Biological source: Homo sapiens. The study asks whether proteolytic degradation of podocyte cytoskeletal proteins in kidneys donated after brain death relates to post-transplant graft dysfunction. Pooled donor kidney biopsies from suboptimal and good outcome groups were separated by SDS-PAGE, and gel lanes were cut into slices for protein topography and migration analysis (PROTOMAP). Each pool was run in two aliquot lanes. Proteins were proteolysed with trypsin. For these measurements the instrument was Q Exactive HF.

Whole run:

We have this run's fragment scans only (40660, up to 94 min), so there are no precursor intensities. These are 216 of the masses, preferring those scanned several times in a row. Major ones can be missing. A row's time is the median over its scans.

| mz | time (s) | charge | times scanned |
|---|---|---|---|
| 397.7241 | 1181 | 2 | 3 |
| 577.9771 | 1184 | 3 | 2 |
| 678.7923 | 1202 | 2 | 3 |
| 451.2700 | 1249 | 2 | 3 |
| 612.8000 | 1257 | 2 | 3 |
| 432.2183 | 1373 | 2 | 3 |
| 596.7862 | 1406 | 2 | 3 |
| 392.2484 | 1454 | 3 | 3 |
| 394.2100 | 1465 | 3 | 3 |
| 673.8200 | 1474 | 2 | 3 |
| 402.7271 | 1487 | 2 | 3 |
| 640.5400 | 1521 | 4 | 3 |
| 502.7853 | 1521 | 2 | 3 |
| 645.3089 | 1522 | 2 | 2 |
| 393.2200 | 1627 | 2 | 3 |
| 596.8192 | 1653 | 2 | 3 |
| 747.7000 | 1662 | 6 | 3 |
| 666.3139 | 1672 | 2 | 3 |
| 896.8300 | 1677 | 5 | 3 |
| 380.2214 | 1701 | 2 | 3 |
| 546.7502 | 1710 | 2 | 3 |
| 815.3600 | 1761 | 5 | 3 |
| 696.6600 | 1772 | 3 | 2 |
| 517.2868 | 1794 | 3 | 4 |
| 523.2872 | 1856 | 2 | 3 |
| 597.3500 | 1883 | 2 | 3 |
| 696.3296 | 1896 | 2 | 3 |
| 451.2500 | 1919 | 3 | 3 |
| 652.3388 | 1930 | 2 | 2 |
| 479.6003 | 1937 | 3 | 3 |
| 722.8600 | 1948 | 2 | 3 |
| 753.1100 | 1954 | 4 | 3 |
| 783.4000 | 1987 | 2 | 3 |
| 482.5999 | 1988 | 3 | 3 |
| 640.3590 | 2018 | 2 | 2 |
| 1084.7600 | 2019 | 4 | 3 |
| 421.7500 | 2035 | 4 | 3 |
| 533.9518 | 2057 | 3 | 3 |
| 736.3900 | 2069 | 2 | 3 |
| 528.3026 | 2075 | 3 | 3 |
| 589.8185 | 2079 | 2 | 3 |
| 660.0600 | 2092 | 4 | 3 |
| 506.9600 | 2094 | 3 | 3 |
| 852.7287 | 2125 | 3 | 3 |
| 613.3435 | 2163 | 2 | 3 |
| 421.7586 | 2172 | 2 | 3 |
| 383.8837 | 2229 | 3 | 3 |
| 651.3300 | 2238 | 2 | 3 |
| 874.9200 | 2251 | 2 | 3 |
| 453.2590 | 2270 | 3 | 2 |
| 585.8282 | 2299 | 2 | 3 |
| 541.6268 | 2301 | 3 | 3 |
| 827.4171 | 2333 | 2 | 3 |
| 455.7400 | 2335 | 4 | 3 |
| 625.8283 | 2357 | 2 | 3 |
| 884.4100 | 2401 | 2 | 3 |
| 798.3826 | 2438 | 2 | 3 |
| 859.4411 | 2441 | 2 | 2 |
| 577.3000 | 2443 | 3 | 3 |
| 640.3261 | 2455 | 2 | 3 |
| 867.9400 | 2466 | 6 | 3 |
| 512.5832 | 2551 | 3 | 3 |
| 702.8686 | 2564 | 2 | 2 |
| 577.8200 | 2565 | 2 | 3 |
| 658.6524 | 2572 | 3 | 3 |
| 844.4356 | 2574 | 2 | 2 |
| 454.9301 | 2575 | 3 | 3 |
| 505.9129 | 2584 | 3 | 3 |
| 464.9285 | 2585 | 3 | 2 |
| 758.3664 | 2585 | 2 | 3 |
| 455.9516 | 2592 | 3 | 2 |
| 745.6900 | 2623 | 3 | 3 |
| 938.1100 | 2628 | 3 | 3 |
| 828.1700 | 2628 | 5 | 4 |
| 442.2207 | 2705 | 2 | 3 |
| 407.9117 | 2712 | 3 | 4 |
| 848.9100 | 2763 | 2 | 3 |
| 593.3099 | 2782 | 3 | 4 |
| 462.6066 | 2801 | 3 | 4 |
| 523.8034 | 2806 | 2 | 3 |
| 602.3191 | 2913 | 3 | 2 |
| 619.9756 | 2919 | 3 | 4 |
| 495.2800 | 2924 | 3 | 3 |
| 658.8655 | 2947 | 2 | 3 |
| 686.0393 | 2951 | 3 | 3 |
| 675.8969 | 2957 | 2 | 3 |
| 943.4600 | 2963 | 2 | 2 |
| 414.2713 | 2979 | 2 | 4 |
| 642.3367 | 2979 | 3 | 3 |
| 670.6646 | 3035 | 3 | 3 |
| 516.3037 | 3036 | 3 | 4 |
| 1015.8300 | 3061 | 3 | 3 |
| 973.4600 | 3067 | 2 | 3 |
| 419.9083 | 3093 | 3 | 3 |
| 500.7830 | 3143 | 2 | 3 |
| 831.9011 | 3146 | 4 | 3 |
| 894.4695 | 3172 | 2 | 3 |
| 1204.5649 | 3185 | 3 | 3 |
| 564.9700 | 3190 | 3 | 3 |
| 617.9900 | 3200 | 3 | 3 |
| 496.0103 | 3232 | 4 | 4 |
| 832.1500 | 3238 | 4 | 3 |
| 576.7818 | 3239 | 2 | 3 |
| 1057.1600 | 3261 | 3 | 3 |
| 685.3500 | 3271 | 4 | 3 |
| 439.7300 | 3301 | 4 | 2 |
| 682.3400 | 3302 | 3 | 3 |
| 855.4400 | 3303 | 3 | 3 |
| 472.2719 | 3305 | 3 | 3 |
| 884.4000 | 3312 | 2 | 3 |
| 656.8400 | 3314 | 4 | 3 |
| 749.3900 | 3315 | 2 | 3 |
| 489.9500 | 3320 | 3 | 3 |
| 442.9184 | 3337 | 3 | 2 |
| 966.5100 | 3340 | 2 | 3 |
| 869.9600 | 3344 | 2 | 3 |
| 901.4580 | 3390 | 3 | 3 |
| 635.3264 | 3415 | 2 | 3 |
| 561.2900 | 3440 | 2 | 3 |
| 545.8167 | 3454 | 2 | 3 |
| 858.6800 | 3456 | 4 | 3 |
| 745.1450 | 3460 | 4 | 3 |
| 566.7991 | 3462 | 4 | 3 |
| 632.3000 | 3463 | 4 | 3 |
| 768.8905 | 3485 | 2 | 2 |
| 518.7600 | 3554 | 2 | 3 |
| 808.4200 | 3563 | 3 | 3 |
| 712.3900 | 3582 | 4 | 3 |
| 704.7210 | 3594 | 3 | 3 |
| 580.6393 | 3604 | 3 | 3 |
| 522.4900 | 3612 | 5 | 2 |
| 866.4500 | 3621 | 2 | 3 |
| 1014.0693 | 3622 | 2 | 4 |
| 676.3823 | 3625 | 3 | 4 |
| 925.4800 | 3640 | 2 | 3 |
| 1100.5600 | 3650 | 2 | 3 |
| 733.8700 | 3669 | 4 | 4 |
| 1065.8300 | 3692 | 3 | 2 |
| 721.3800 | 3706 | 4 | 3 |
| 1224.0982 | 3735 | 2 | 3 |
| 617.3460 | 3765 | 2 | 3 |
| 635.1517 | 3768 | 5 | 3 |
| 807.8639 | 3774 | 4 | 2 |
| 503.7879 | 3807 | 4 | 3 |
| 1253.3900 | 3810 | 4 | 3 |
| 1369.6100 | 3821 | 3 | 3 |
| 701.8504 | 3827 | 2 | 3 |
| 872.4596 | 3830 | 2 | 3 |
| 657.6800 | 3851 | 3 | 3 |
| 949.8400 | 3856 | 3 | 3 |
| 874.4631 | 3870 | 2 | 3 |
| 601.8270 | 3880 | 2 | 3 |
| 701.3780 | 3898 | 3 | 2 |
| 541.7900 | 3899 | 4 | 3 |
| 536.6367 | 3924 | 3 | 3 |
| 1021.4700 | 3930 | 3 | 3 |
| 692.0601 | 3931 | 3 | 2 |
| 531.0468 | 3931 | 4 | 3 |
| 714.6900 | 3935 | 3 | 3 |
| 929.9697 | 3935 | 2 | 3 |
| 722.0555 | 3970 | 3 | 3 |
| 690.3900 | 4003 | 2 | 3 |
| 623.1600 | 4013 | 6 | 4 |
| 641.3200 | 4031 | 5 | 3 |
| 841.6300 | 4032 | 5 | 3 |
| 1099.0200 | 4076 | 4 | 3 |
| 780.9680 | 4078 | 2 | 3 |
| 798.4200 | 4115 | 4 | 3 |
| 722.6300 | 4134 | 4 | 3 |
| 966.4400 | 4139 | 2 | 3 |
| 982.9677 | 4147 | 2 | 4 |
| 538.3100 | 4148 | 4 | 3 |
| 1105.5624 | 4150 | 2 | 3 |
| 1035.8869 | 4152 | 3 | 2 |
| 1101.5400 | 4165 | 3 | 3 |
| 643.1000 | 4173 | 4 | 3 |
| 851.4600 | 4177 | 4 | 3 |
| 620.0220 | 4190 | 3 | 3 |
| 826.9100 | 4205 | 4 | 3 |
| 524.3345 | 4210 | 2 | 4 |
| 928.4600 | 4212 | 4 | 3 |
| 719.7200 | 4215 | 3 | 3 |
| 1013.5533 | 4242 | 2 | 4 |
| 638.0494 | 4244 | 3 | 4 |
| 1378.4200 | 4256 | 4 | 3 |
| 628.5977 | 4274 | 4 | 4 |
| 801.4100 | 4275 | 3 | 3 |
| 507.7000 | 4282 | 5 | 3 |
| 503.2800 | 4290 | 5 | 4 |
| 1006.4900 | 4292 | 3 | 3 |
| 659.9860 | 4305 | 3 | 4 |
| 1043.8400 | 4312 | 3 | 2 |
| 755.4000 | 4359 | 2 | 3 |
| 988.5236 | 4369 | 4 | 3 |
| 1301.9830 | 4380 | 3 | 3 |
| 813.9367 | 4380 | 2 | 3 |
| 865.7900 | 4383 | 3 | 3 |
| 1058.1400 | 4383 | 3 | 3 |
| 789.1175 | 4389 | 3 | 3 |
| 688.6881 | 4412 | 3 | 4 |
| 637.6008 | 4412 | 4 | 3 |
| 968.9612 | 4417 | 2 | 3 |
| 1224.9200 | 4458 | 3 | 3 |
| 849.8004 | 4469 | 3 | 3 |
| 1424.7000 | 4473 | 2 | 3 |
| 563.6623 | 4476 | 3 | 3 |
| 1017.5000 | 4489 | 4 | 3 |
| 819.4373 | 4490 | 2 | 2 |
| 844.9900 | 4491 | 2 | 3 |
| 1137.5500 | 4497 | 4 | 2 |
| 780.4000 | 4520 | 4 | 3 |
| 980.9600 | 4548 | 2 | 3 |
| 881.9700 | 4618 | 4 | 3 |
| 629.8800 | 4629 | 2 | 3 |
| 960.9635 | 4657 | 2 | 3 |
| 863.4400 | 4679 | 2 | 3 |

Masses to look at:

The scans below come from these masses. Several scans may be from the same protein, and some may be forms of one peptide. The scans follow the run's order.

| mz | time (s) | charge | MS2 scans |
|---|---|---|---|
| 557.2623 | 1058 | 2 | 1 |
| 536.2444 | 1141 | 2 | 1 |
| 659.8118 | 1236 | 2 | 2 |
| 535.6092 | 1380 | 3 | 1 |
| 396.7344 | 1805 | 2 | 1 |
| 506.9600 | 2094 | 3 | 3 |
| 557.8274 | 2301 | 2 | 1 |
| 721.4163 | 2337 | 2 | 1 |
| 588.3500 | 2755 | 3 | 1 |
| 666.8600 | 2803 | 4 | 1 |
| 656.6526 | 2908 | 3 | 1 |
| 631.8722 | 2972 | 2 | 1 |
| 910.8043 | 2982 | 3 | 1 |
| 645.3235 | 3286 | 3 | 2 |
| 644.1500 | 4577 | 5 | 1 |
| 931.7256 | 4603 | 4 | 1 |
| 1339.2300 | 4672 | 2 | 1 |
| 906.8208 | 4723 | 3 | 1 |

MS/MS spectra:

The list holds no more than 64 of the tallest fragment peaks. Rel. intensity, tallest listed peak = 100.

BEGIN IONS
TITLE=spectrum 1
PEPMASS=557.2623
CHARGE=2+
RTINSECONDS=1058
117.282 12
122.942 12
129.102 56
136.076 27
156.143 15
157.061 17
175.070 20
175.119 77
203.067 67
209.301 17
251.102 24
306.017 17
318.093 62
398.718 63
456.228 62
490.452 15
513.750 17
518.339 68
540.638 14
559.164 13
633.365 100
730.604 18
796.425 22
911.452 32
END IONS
Ranking: {"SDDYDSKKR": 0.99}
Identified fragments:
  136.08 imm(Y)
  175.07 a2
  175.12 y1
  203.07 b2
  318.09 b3
  398.72 y6^2
  456.23 y7^2
  513.75 y8^2
  518.34 y4
  633.37 y5
  796.43 y6
  911.45 y7

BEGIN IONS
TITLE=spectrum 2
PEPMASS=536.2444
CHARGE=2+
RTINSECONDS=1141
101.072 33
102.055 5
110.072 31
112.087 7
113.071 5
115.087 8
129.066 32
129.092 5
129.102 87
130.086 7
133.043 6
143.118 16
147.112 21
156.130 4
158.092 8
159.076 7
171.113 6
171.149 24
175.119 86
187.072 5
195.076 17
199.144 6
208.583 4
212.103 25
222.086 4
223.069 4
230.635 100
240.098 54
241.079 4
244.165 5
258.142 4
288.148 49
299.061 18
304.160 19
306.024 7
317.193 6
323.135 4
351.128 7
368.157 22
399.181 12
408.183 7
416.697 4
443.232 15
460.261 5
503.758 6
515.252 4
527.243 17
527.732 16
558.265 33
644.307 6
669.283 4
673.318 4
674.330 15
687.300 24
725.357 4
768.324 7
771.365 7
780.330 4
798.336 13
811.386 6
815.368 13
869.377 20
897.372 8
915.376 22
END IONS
Ranking: {"[Gln->pyro-Glu]-QQQEDRER": 0.99}
Identified fragments:
  101.07 imm(Q)
  102.06 imm(E)
  112.09 imm(R-NH3)
  158.09 y1-NH3
  175.12 y1
  212.10 a2
  222.09 b2-H2O
  223.07 b2-NH3
  240.10 b2
  288.15 y4^2
  304.16 y2
  351.13 b3-NH3
  368.16 b3
  408.18 y6-NH3^2
  416.70 y6^2
  443.23 y3-NH3
  460.26 y3
  527.24 p-H2O^2
  527.73 p-NH3^2
  558.27 y4-NH3
  687.30 y5-NH3
  768.32 b6
  815.37 y6-NH3
  869.38 a7
  897.37 b7

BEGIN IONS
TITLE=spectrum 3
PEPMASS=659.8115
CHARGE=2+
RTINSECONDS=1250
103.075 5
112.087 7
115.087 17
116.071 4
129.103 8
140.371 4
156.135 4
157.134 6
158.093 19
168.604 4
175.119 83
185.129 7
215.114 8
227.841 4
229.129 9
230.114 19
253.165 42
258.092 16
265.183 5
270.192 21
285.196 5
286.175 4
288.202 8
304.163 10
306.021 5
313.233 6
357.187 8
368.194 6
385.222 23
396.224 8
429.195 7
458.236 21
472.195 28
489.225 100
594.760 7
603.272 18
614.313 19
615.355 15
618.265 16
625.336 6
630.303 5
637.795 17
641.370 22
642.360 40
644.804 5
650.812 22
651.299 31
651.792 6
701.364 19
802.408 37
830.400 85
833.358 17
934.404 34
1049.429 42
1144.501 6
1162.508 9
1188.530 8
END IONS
Ranking: {"IRDTSQEPC[Carbamidomethyl]GR": 0.99}
Identified fragments:
  112.09 imm(R-NH3)
  158.09 y1-NH3
  175.12 y1
  215.11 y2-NH3
  253.17 b2-NH3
  258.09 int(PC[Carbamidomethyl])
  270.19 b2
  368.19 b3-NH3
  385.22 b3
  472.20 y4-NH3
  489.23 y4
  594.76 y10-NH3^2
  603.27 y10^2
  618.27 y5
  650.81 p-H2O^2
  651.30 p-NH3^2
  701.36 b6
  802.41 a7
  830.40 b7
  833.36 y7
  934.40 y8
  1049.43 y9
  1144.50 b10

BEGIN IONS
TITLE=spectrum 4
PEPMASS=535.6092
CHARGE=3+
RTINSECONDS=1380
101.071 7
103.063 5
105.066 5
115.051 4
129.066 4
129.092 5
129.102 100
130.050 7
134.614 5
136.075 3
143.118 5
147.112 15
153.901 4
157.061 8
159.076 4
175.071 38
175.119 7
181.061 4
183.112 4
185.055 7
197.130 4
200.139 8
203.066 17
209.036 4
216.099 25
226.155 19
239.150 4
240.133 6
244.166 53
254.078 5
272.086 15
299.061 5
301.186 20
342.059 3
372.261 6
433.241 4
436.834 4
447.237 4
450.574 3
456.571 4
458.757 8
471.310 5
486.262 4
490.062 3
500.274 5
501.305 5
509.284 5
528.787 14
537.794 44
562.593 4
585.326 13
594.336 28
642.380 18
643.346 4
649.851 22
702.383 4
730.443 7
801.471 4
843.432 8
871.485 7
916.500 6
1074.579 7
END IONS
Ranking: {"DSSQLGTDATKEKPK": 0.99}
Identified fragments:
  101.07 imm(Q)
  129.10 y1-H2O
  147.11 y1
  159.08 int(GT)
  175.07 a2
  185.06 b2-H2O
  203.07 b2
  216.10 int(SQ)
  226.16 y2-H2O
  244.17 y2
  272.09 b3-H2O
  301.19 int(ATK)
  372.26 y3
  458.76 y8^2
  500.27 y9-H2O^2
  501.31 y4
  509.28 y9^2
  528.79 y10-H2O^2
  537.79 y10^2
  585.33 y11-H2O^2
  594.34 y11^2
  649.85 y12-NH3^2
  730.44 y6
  801.47 y7
  916.50 y8
  1074.58 y10

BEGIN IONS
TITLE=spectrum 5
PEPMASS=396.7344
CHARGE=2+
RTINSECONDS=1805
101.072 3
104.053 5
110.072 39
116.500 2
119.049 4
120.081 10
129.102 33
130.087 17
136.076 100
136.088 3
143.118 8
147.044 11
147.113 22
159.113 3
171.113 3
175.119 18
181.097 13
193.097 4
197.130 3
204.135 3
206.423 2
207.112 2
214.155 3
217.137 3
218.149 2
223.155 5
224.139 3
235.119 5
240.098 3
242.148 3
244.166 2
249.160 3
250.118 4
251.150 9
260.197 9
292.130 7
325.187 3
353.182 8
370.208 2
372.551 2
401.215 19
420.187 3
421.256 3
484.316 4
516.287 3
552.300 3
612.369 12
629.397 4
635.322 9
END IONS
Ranking: {"GLAQYLK": 0.50, "FGSQLIK": 0.10}
The fragments do not clearly separate these candidates.
Identified fragments under the best match:
  101.07 imm(Q)
  129.10 y1-H2O
  130.09 y1-NH3
  136.08 imm(Y)
  143.12 a2
  147.11 y1
  171.11 b2
  214.16 a3
  224.14 b3-H2O
  242.15 b3
  260.20 y2
  292.13 int(QY)
  353.18 b4-NH3
  370.21 b4

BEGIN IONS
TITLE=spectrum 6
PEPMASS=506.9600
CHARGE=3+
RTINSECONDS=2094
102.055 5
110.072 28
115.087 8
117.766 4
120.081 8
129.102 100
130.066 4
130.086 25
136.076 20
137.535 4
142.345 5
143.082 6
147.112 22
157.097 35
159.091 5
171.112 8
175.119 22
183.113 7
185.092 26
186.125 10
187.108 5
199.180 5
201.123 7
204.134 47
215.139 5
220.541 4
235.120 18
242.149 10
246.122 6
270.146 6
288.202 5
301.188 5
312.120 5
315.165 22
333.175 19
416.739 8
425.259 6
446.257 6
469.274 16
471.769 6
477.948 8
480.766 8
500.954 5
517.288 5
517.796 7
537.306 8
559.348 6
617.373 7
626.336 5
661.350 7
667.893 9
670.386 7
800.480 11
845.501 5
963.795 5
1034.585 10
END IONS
Ranking: {"SPTKAPHLQLIEGK": 0.99}
Identified fragments:
  102.06 imm(E)
  110.07 imm(H)
  129.10 y1-H2O
  130.09 y1-NH3
  147.11 y1
  157.10 a2
  185.09 b2
  186.13 y2-H2O
  187.11 y2-NH3
  204.13 y2
  235.12 int(PH)
  242.15 int(LQ)
  301.19 int(TKA)
  315.17 y3-H2O
  333.18 y3
  416.74 b8^2
  446.26 y4
  469.27 y8^2
  471.77 b9-H2O^2
  477.95 y13^3
  480.77 b9^2
  500.95 p-H2O^3
  517.80 y9^2
  537.31 b10^2
  559.35 y5
  617.37 y11^2
  667.89 y12^2
  670.39 y6-NH3
  800.48 y7
  1034.59 y9

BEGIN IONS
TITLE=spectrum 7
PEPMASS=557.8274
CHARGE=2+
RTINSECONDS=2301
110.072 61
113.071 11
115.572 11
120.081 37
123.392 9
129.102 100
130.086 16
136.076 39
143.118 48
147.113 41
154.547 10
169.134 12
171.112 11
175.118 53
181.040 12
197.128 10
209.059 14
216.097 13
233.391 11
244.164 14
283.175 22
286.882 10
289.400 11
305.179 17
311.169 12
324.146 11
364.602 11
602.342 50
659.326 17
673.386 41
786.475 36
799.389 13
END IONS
Ranking: {"GGTILAPTVSAK": 0.98}
Identified fragments:
  129.10 y1-H2O
  130.09 y1-NH3
  147.11 y1
  216.10 b3
  305.18 y3
  311.17 b4-H2O
  602.34 y6
  673.39 y7
  786.48 y8

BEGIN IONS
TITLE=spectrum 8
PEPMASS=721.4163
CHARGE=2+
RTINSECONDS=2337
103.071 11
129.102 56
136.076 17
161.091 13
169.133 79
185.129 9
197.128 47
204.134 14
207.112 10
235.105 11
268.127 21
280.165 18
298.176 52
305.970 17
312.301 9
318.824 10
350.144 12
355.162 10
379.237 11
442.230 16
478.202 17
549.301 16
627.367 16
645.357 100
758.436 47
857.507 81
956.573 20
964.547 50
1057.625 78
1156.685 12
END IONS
Ranking: {"STPVTVVLPDTKGK": 0.99}
Identified fragments:
  129.10 y1-H2O
  161.09 a2
  169.13 int(PV-CO)
  197.13 int(PV)
  204.13 y2
  268.13 b3-H2O
  280.17 int(TPV-H2O)
  298.18 int(TPV)
  442.23 int(PDTK)
  627.37 y12^2
  645.36 y6
  758.44 y7
  857.51 y8
  956.57 y9
  1057.63 y10
  1156.69 y11

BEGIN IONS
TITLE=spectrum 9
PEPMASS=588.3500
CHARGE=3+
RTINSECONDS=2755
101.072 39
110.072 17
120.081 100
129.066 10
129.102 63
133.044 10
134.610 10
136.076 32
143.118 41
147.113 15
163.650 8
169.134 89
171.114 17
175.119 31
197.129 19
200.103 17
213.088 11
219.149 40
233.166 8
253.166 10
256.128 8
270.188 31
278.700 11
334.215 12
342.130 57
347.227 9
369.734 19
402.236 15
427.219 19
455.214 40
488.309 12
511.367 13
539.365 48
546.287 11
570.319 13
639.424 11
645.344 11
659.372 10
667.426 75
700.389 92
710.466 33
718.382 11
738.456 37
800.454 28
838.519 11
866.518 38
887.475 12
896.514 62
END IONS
Ranking: {"IRVGLQAQPVPDEIVK selected as M+1": 0.99}
Identified fragments:
  101.07 imm(Q)
  129.10 y1-H2O
  147.11 y1
  253.17 b2-NH3
  270.19 b2
  334.22 b6^2
  342.13 int(PDE)
  369.73 b7^2
  455.21 int(PDEI)
  488.31 y4
  511.37 a5
  539.37 b5
  639.42 a6
  667.43 b6
  700.39 y6
  710.47 a7
  738.46 b7
  838.52 a8
  866.52 b8
  896.51 y8

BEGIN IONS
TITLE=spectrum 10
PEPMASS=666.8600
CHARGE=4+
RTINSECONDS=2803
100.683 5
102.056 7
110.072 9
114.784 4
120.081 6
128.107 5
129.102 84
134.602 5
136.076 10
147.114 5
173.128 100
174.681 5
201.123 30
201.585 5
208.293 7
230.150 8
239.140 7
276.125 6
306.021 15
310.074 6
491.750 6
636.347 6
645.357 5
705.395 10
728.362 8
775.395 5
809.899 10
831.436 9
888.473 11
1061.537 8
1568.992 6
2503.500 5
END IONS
Ranking: {"SLEETSKLIIEETKPC[Carbamidomethyl]VPVSM[Oxidation]KK selected as M+2": 0.75, "SLEETSKLIIEETKPC[Carbamidomethyl]VP[Oxidation]VSMKK selected as M+2": 0.10}
Too few site-determining ions to place the modification firmly.
Identified fragments under the best match:
  102.06 imm(E)
  129.10 y1-H2O
  147.11 y1
  173.13 a2
  201.12 b2
  230.15 int(TK)
  705.40 y6
  775.40 b7
  831.44 y14^2
  888.47 b8
  1061.54 y9

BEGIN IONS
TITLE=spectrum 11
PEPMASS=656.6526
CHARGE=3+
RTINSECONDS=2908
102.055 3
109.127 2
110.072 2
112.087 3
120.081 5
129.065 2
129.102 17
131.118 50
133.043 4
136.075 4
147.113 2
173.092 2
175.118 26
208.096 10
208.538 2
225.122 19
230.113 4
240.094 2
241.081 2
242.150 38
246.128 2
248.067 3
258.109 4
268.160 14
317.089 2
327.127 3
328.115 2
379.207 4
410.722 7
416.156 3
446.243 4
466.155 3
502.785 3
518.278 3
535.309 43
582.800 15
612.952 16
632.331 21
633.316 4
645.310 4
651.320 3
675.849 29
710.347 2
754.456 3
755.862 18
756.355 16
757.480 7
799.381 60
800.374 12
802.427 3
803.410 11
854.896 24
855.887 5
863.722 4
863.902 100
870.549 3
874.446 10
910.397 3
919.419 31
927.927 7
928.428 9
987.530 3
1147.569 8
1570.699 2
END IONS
Ranking: {"LQESC[Carbamidomethyl]SVC[Carbamidomethyl]LAGLDGFRR": 0.99}
Identified fragments:
  102.06 imm(E)
  112.09 imm(R-NH3)
  120.08 imm(F)
  129.07 int(AG)
  133.04 imm(C(cam))
  175.12 y1
  225.12 b2-NH3
  230.11 int(QE-CO)
  242.15 b2
  248.07 int(SC[Carbamidomethyl])
  258.11 int(QE)
  268.16 y4^2
  410.72 y7^2
  446.24 y8^2
  502.79 y9^2
  518.28 y4-NH3
  535.31 y4
  582.80 y10^2
  632.33 y11^2
  633.32 y5-NH3
  675.85 y12^2
  755.86 y13^2
  799.38 y14^2
  802.43 y7-H2O
  803.41 y7-NH3
  854.90 y15-H2O^2
  863.90 y15^2
  874.45 y8-NH3
  919.42 y16-NH3^2
  927.93 y16^2
  928.43 y16^2 13C
  987.53 y9-NH3
  1147.57 y10-NH3

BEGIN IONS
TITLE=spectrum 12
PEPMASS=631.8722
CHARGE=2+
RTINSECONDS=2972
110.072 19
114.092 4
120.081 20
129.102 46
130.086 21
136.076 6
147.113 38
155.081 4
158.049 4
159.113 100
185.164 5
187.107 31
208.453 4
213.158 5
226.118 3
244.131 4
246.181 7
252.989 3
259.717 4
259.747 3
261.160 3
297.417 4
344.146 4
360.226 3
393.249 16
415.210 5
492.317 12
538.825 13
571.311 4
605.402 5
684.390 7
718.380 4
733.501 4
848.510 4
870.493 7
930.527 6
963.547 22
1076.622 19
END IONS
Ranking: {"SVLDDKLVFVK": 0.99}
Identified fragments:
  120.08 imm(F)
  129.10 y1-H2O
  130.09 y1-NH3
  147.11 y1
  159.11 a2
  185.16 int(VL-CO)
  187.11 b2
  213.16 int(VL)
  244.13 int(DK)
  246.18 y2
  344.15 int(LDD)
  360.23 int(LVF)
  393.25 y3
  415.21 b4
  492.32 y4
  538.83 y9^2
  605.40 y5
  733.50 y6
  848.51 y7
  870.49 b8
  963.55 y8
  1076.62 y9

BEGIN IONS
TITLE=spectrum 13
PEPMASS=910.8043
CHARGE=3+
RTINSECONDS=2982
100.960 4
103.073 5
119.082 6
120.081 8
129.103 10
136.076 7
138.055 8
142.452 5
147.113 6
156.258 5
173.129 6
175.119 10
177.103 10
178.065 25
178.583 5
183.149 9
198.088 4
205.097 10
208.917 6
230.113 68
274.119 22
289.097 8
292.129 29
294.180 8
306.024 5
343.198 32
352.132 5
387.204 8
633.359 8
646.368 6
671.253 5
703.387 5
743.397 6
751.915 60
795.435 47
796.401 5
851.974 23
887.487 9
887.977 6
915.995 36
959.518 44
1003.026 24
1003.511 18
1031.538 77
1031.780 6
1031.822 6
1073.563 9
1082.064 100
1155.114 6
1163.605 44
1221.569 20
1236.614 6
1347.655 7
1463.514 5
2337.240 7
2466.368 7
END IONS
Ranking: {"GFSLYTGSSGALSPGGPQAQIAPRPASR": 0.99}
Identified fragments:
  120.08 imm(F)
  136.08 imm(Y)
  175.12 y1
  177.10 a2
  205.10 b2
  274.12 b3-H2O
  292.13 b3
  387.20 b4-H2O
  646.37 y12^2
  703.39 y14^2
  743.40 y15-NH3^2
  751.92 y15^2
  795.44 y16^2
  851.97 y17^2
  887.49 y18^2
  916.00 y19^2
  959.52 y20^2
  1003.03 y21^2
  1031.54 y22^2
  1073.56 y23-NH3^2
  1082.06 y23^2
  1163.61 y24^2

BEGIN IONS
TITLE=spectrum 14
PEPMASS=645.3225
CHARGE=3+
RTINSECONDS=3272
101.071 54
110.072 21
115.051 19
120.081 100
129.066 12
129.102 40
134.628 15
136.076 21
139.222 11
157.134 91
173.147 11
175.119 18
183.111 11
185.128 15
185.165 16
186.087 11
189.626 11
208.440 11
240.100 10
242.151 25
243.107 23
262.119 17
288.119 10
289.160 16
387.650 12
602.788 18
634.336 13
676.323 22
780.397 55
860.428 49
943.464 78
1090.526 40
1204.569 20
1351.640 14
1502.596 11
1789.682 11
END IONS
Ranking: {"GGQQLVFNFYSFKENR": 0.99}
Identified fragments:
  101.07 imm(Q)
  115.05 b2
  120.08 imm(F)
  136.08 imm(Y)
  175.12 y1
  186.09 int(GQ)
  242.15 int(QL)
  243.11 b3
  262.12 int(FN)
  289.16 y2
  602.79 y9^2
  676.32 y10^2
  780.40 y6
  943.46 y7
  1090.53 y8
  1204.57 y9
  1351.64 y10

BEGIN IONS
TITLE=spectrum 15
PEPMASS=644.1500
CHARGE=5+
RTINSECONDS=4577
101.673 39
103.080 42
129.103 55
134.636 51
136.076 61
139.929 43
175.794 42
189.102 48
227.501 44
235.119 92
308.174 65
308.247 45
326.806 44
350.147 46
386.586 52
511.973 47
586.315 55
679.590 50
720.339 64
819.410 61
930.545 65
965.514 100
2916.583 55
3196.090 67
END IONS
Ranking: {"VHAPWEVLC[Carbamidomethyl]TYAEIMHIKLPLKPNDLK selected as M+1": 0.60}
Identified fragments:
  129.10 y1-H2O
  136.08 imm(Y)
  308.17 b3
  586.32 y5
  720.34 b6
  819.41 b7
  930.55 y16^2

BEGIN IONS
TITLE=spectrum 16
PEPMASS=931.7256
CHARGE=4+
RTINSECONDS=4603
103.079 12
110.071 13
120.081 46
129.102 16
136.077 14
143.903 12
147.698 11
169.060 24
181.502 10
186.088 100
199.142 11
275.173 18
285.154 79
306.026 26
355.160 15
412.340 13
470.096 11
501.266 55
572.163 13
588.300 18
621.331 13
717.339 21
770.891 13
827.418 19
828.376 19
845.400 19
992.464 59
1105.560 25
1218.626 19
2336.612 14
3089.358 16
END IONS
Ranking: {"GQVLFDKVC[Carbamidomethyl]EHLNLLEKDYFGLLFQESPEQK": 0.90}
Identified fragments:
  110.07 imm(H)
  120.08 imm(F)
  129.10 y1-H2O
  136.08 imm(Y)
  169.06 b2-NH3
  186.09 b2
  275.17 y2
  285.15 b3
  355.16 int(PEQ)
  501.27 y4
  588.30 y5
  717.34 y6
  770.89 b13^2
  827.42 b14^2
  828.38 y7-NH3
  845.40 y7
  992.46 y8
  1105.56 y9
  1218.63 y10

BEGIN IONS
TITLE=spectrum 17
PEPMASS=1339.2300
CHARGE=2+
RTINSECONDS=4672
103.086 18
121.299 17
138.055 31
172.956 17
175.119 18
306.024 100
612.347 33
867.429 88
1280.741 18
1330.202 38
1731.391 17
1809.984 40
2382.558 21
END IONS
Ranking: {"INRIDIVTLLEGPIFDYGNISGTR selected as M+1": 0.60}
Identified fragments:
  175.12 y1
  612.35 b5
  867.43 y8
  1280.74 b11
  1330.20 p-NH3^2
  1809.98 b16

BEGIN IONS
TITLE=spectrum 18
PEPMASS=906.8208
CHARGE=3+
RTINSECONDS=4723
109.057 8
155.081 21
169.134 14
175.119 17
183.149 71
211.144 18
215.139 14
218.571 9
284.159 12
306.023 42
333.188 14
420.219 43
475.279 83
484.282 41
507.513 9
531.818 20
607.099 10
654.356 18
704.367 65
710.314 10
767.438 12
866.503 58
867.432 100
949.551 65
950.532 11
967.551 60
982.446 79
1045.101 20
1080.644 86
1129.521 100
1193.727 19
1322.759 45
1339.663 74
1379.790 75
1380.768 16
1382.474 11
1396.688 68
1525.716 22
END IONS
Ranking: {"[Acetyl]-INRIDIVTLLEGPIFDYGNISGTR": 0.80}
Identified fragments:
  155.08 int(GP)
  175.12 y1
  183.15 int(PI-CO)
  211.14 int(PI)
  215.14 int(TL)
  333.19 y3
  420.22 y4
  475.28 b8-H2O^2
  484.28 b8^2
  531.82 b9-H2O^2
  654.36 b5
  704.37 y7
  767.44 b6
  866.50 b7
  867.43 y8
  949.55 b8-H2O
  950.53 b8-NH3
  967.55 b8
  982.45 y9
  1080.64 b9
  1129.52 y10
  1193.73 b10
  1322.76 b11
  1339.66 y12
  1379.79 b12
  1396.69 y13
  1525.72 y14

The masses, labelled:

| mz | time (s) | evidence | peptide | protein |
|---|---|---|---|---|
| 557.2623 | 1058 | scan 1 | SDDYDSKKR | CCAR2 |
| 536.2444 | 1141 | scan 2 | [Gln->pyro-Glu]-QQQEDRER | EMILIN1 |
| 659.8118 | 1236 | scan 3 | IRDTSQEPC[Carbamidomethyl]GR | ANK3 |
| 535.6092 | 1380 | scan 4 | DSSQLGTDATKEKPK | EPB41L2 |
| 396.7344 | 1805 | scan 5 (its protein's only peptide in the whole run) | GLAQYLK (uncertain) | TCEAL2, if the peptide is right (rests on one peptide) |
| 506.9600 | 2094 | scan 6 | SPTKAPHLQLIEGK | EPB41L2 |
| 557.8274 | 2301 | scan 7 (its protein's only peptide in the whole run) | GGTILAPTVSAK | DDX46 (rests on one peptide) |
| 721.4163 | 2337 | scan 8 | STPVTVVLPDTKGK | EFTUD2 |
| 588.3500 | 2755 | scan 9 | IRVGLQAQPVPDEIVK selected as M+1 | ANK3 |
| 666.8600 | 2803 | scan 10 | SLEETSKLIIEETKPC[Carbamidomethyl]VPVSM[Oxidation]KK selected as M+2 (site uncertain) | ANK3 |
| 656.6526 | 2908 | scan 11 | LQESC[Carbamidomethyl]SVC[Carbamidomethyl]LAGLDGFRR | EMILIN1 |
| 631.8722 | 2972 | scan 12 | SVLDDKLVFVK | ANO6 |
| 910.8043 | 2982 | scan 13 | GFSLYTGSSGALSPGGPQAQIAPRPASR | EMILIN1 |
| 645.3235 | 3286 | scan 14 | GGQQLVFNFYSFKENR | ANK3 |
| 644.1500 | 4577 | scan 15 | VHAPWEVLC[Carbamidomethyl]TYAEIMHIKLPLKPNDLK selected as M+1 (uncertain) | ANO6, if the peptide is right |
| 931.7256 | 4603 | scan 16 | GQVLFDKVC[Carbamidomethyl]EHLNLLEKDYFGLLFQESPEQK | EPB41L2 |
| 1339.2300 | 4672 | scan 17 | INRIDIVTLLEGPIFDYGNISGTR selected as M+1 (uncertain) | ANK3, if the peptide is right |
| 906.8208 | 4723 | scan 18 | [Acetyl]-INRIDIVTLLEGPIFDYGNISGTR (uncertain) | ANK3, if the peptide is right |

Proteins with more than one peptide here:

- Scans 2, 11 and 13: 3 peptides of EMILIN-1 (EMILIN1, Q9Y6C2). These scans cover residues 28-55 and 298-322 of its 1016 residues.
- Scans 3, 9, 10 and 14: 4 peptides of Ankyrin-3 (ANK3, Q12955). These scans cover residues 1175-1190, 1379-1394, 1401-1411 and 4306-4328 of its 4377 residues. Scans 17 and 18 may belong here too.
- Scans 4, 6 and 16: 3 peptides of Band 4.1-like protein 2 (EPB41L2, O43491). These scans cover residues 14-28, 240-270 and 598-611 of its 1005 residues.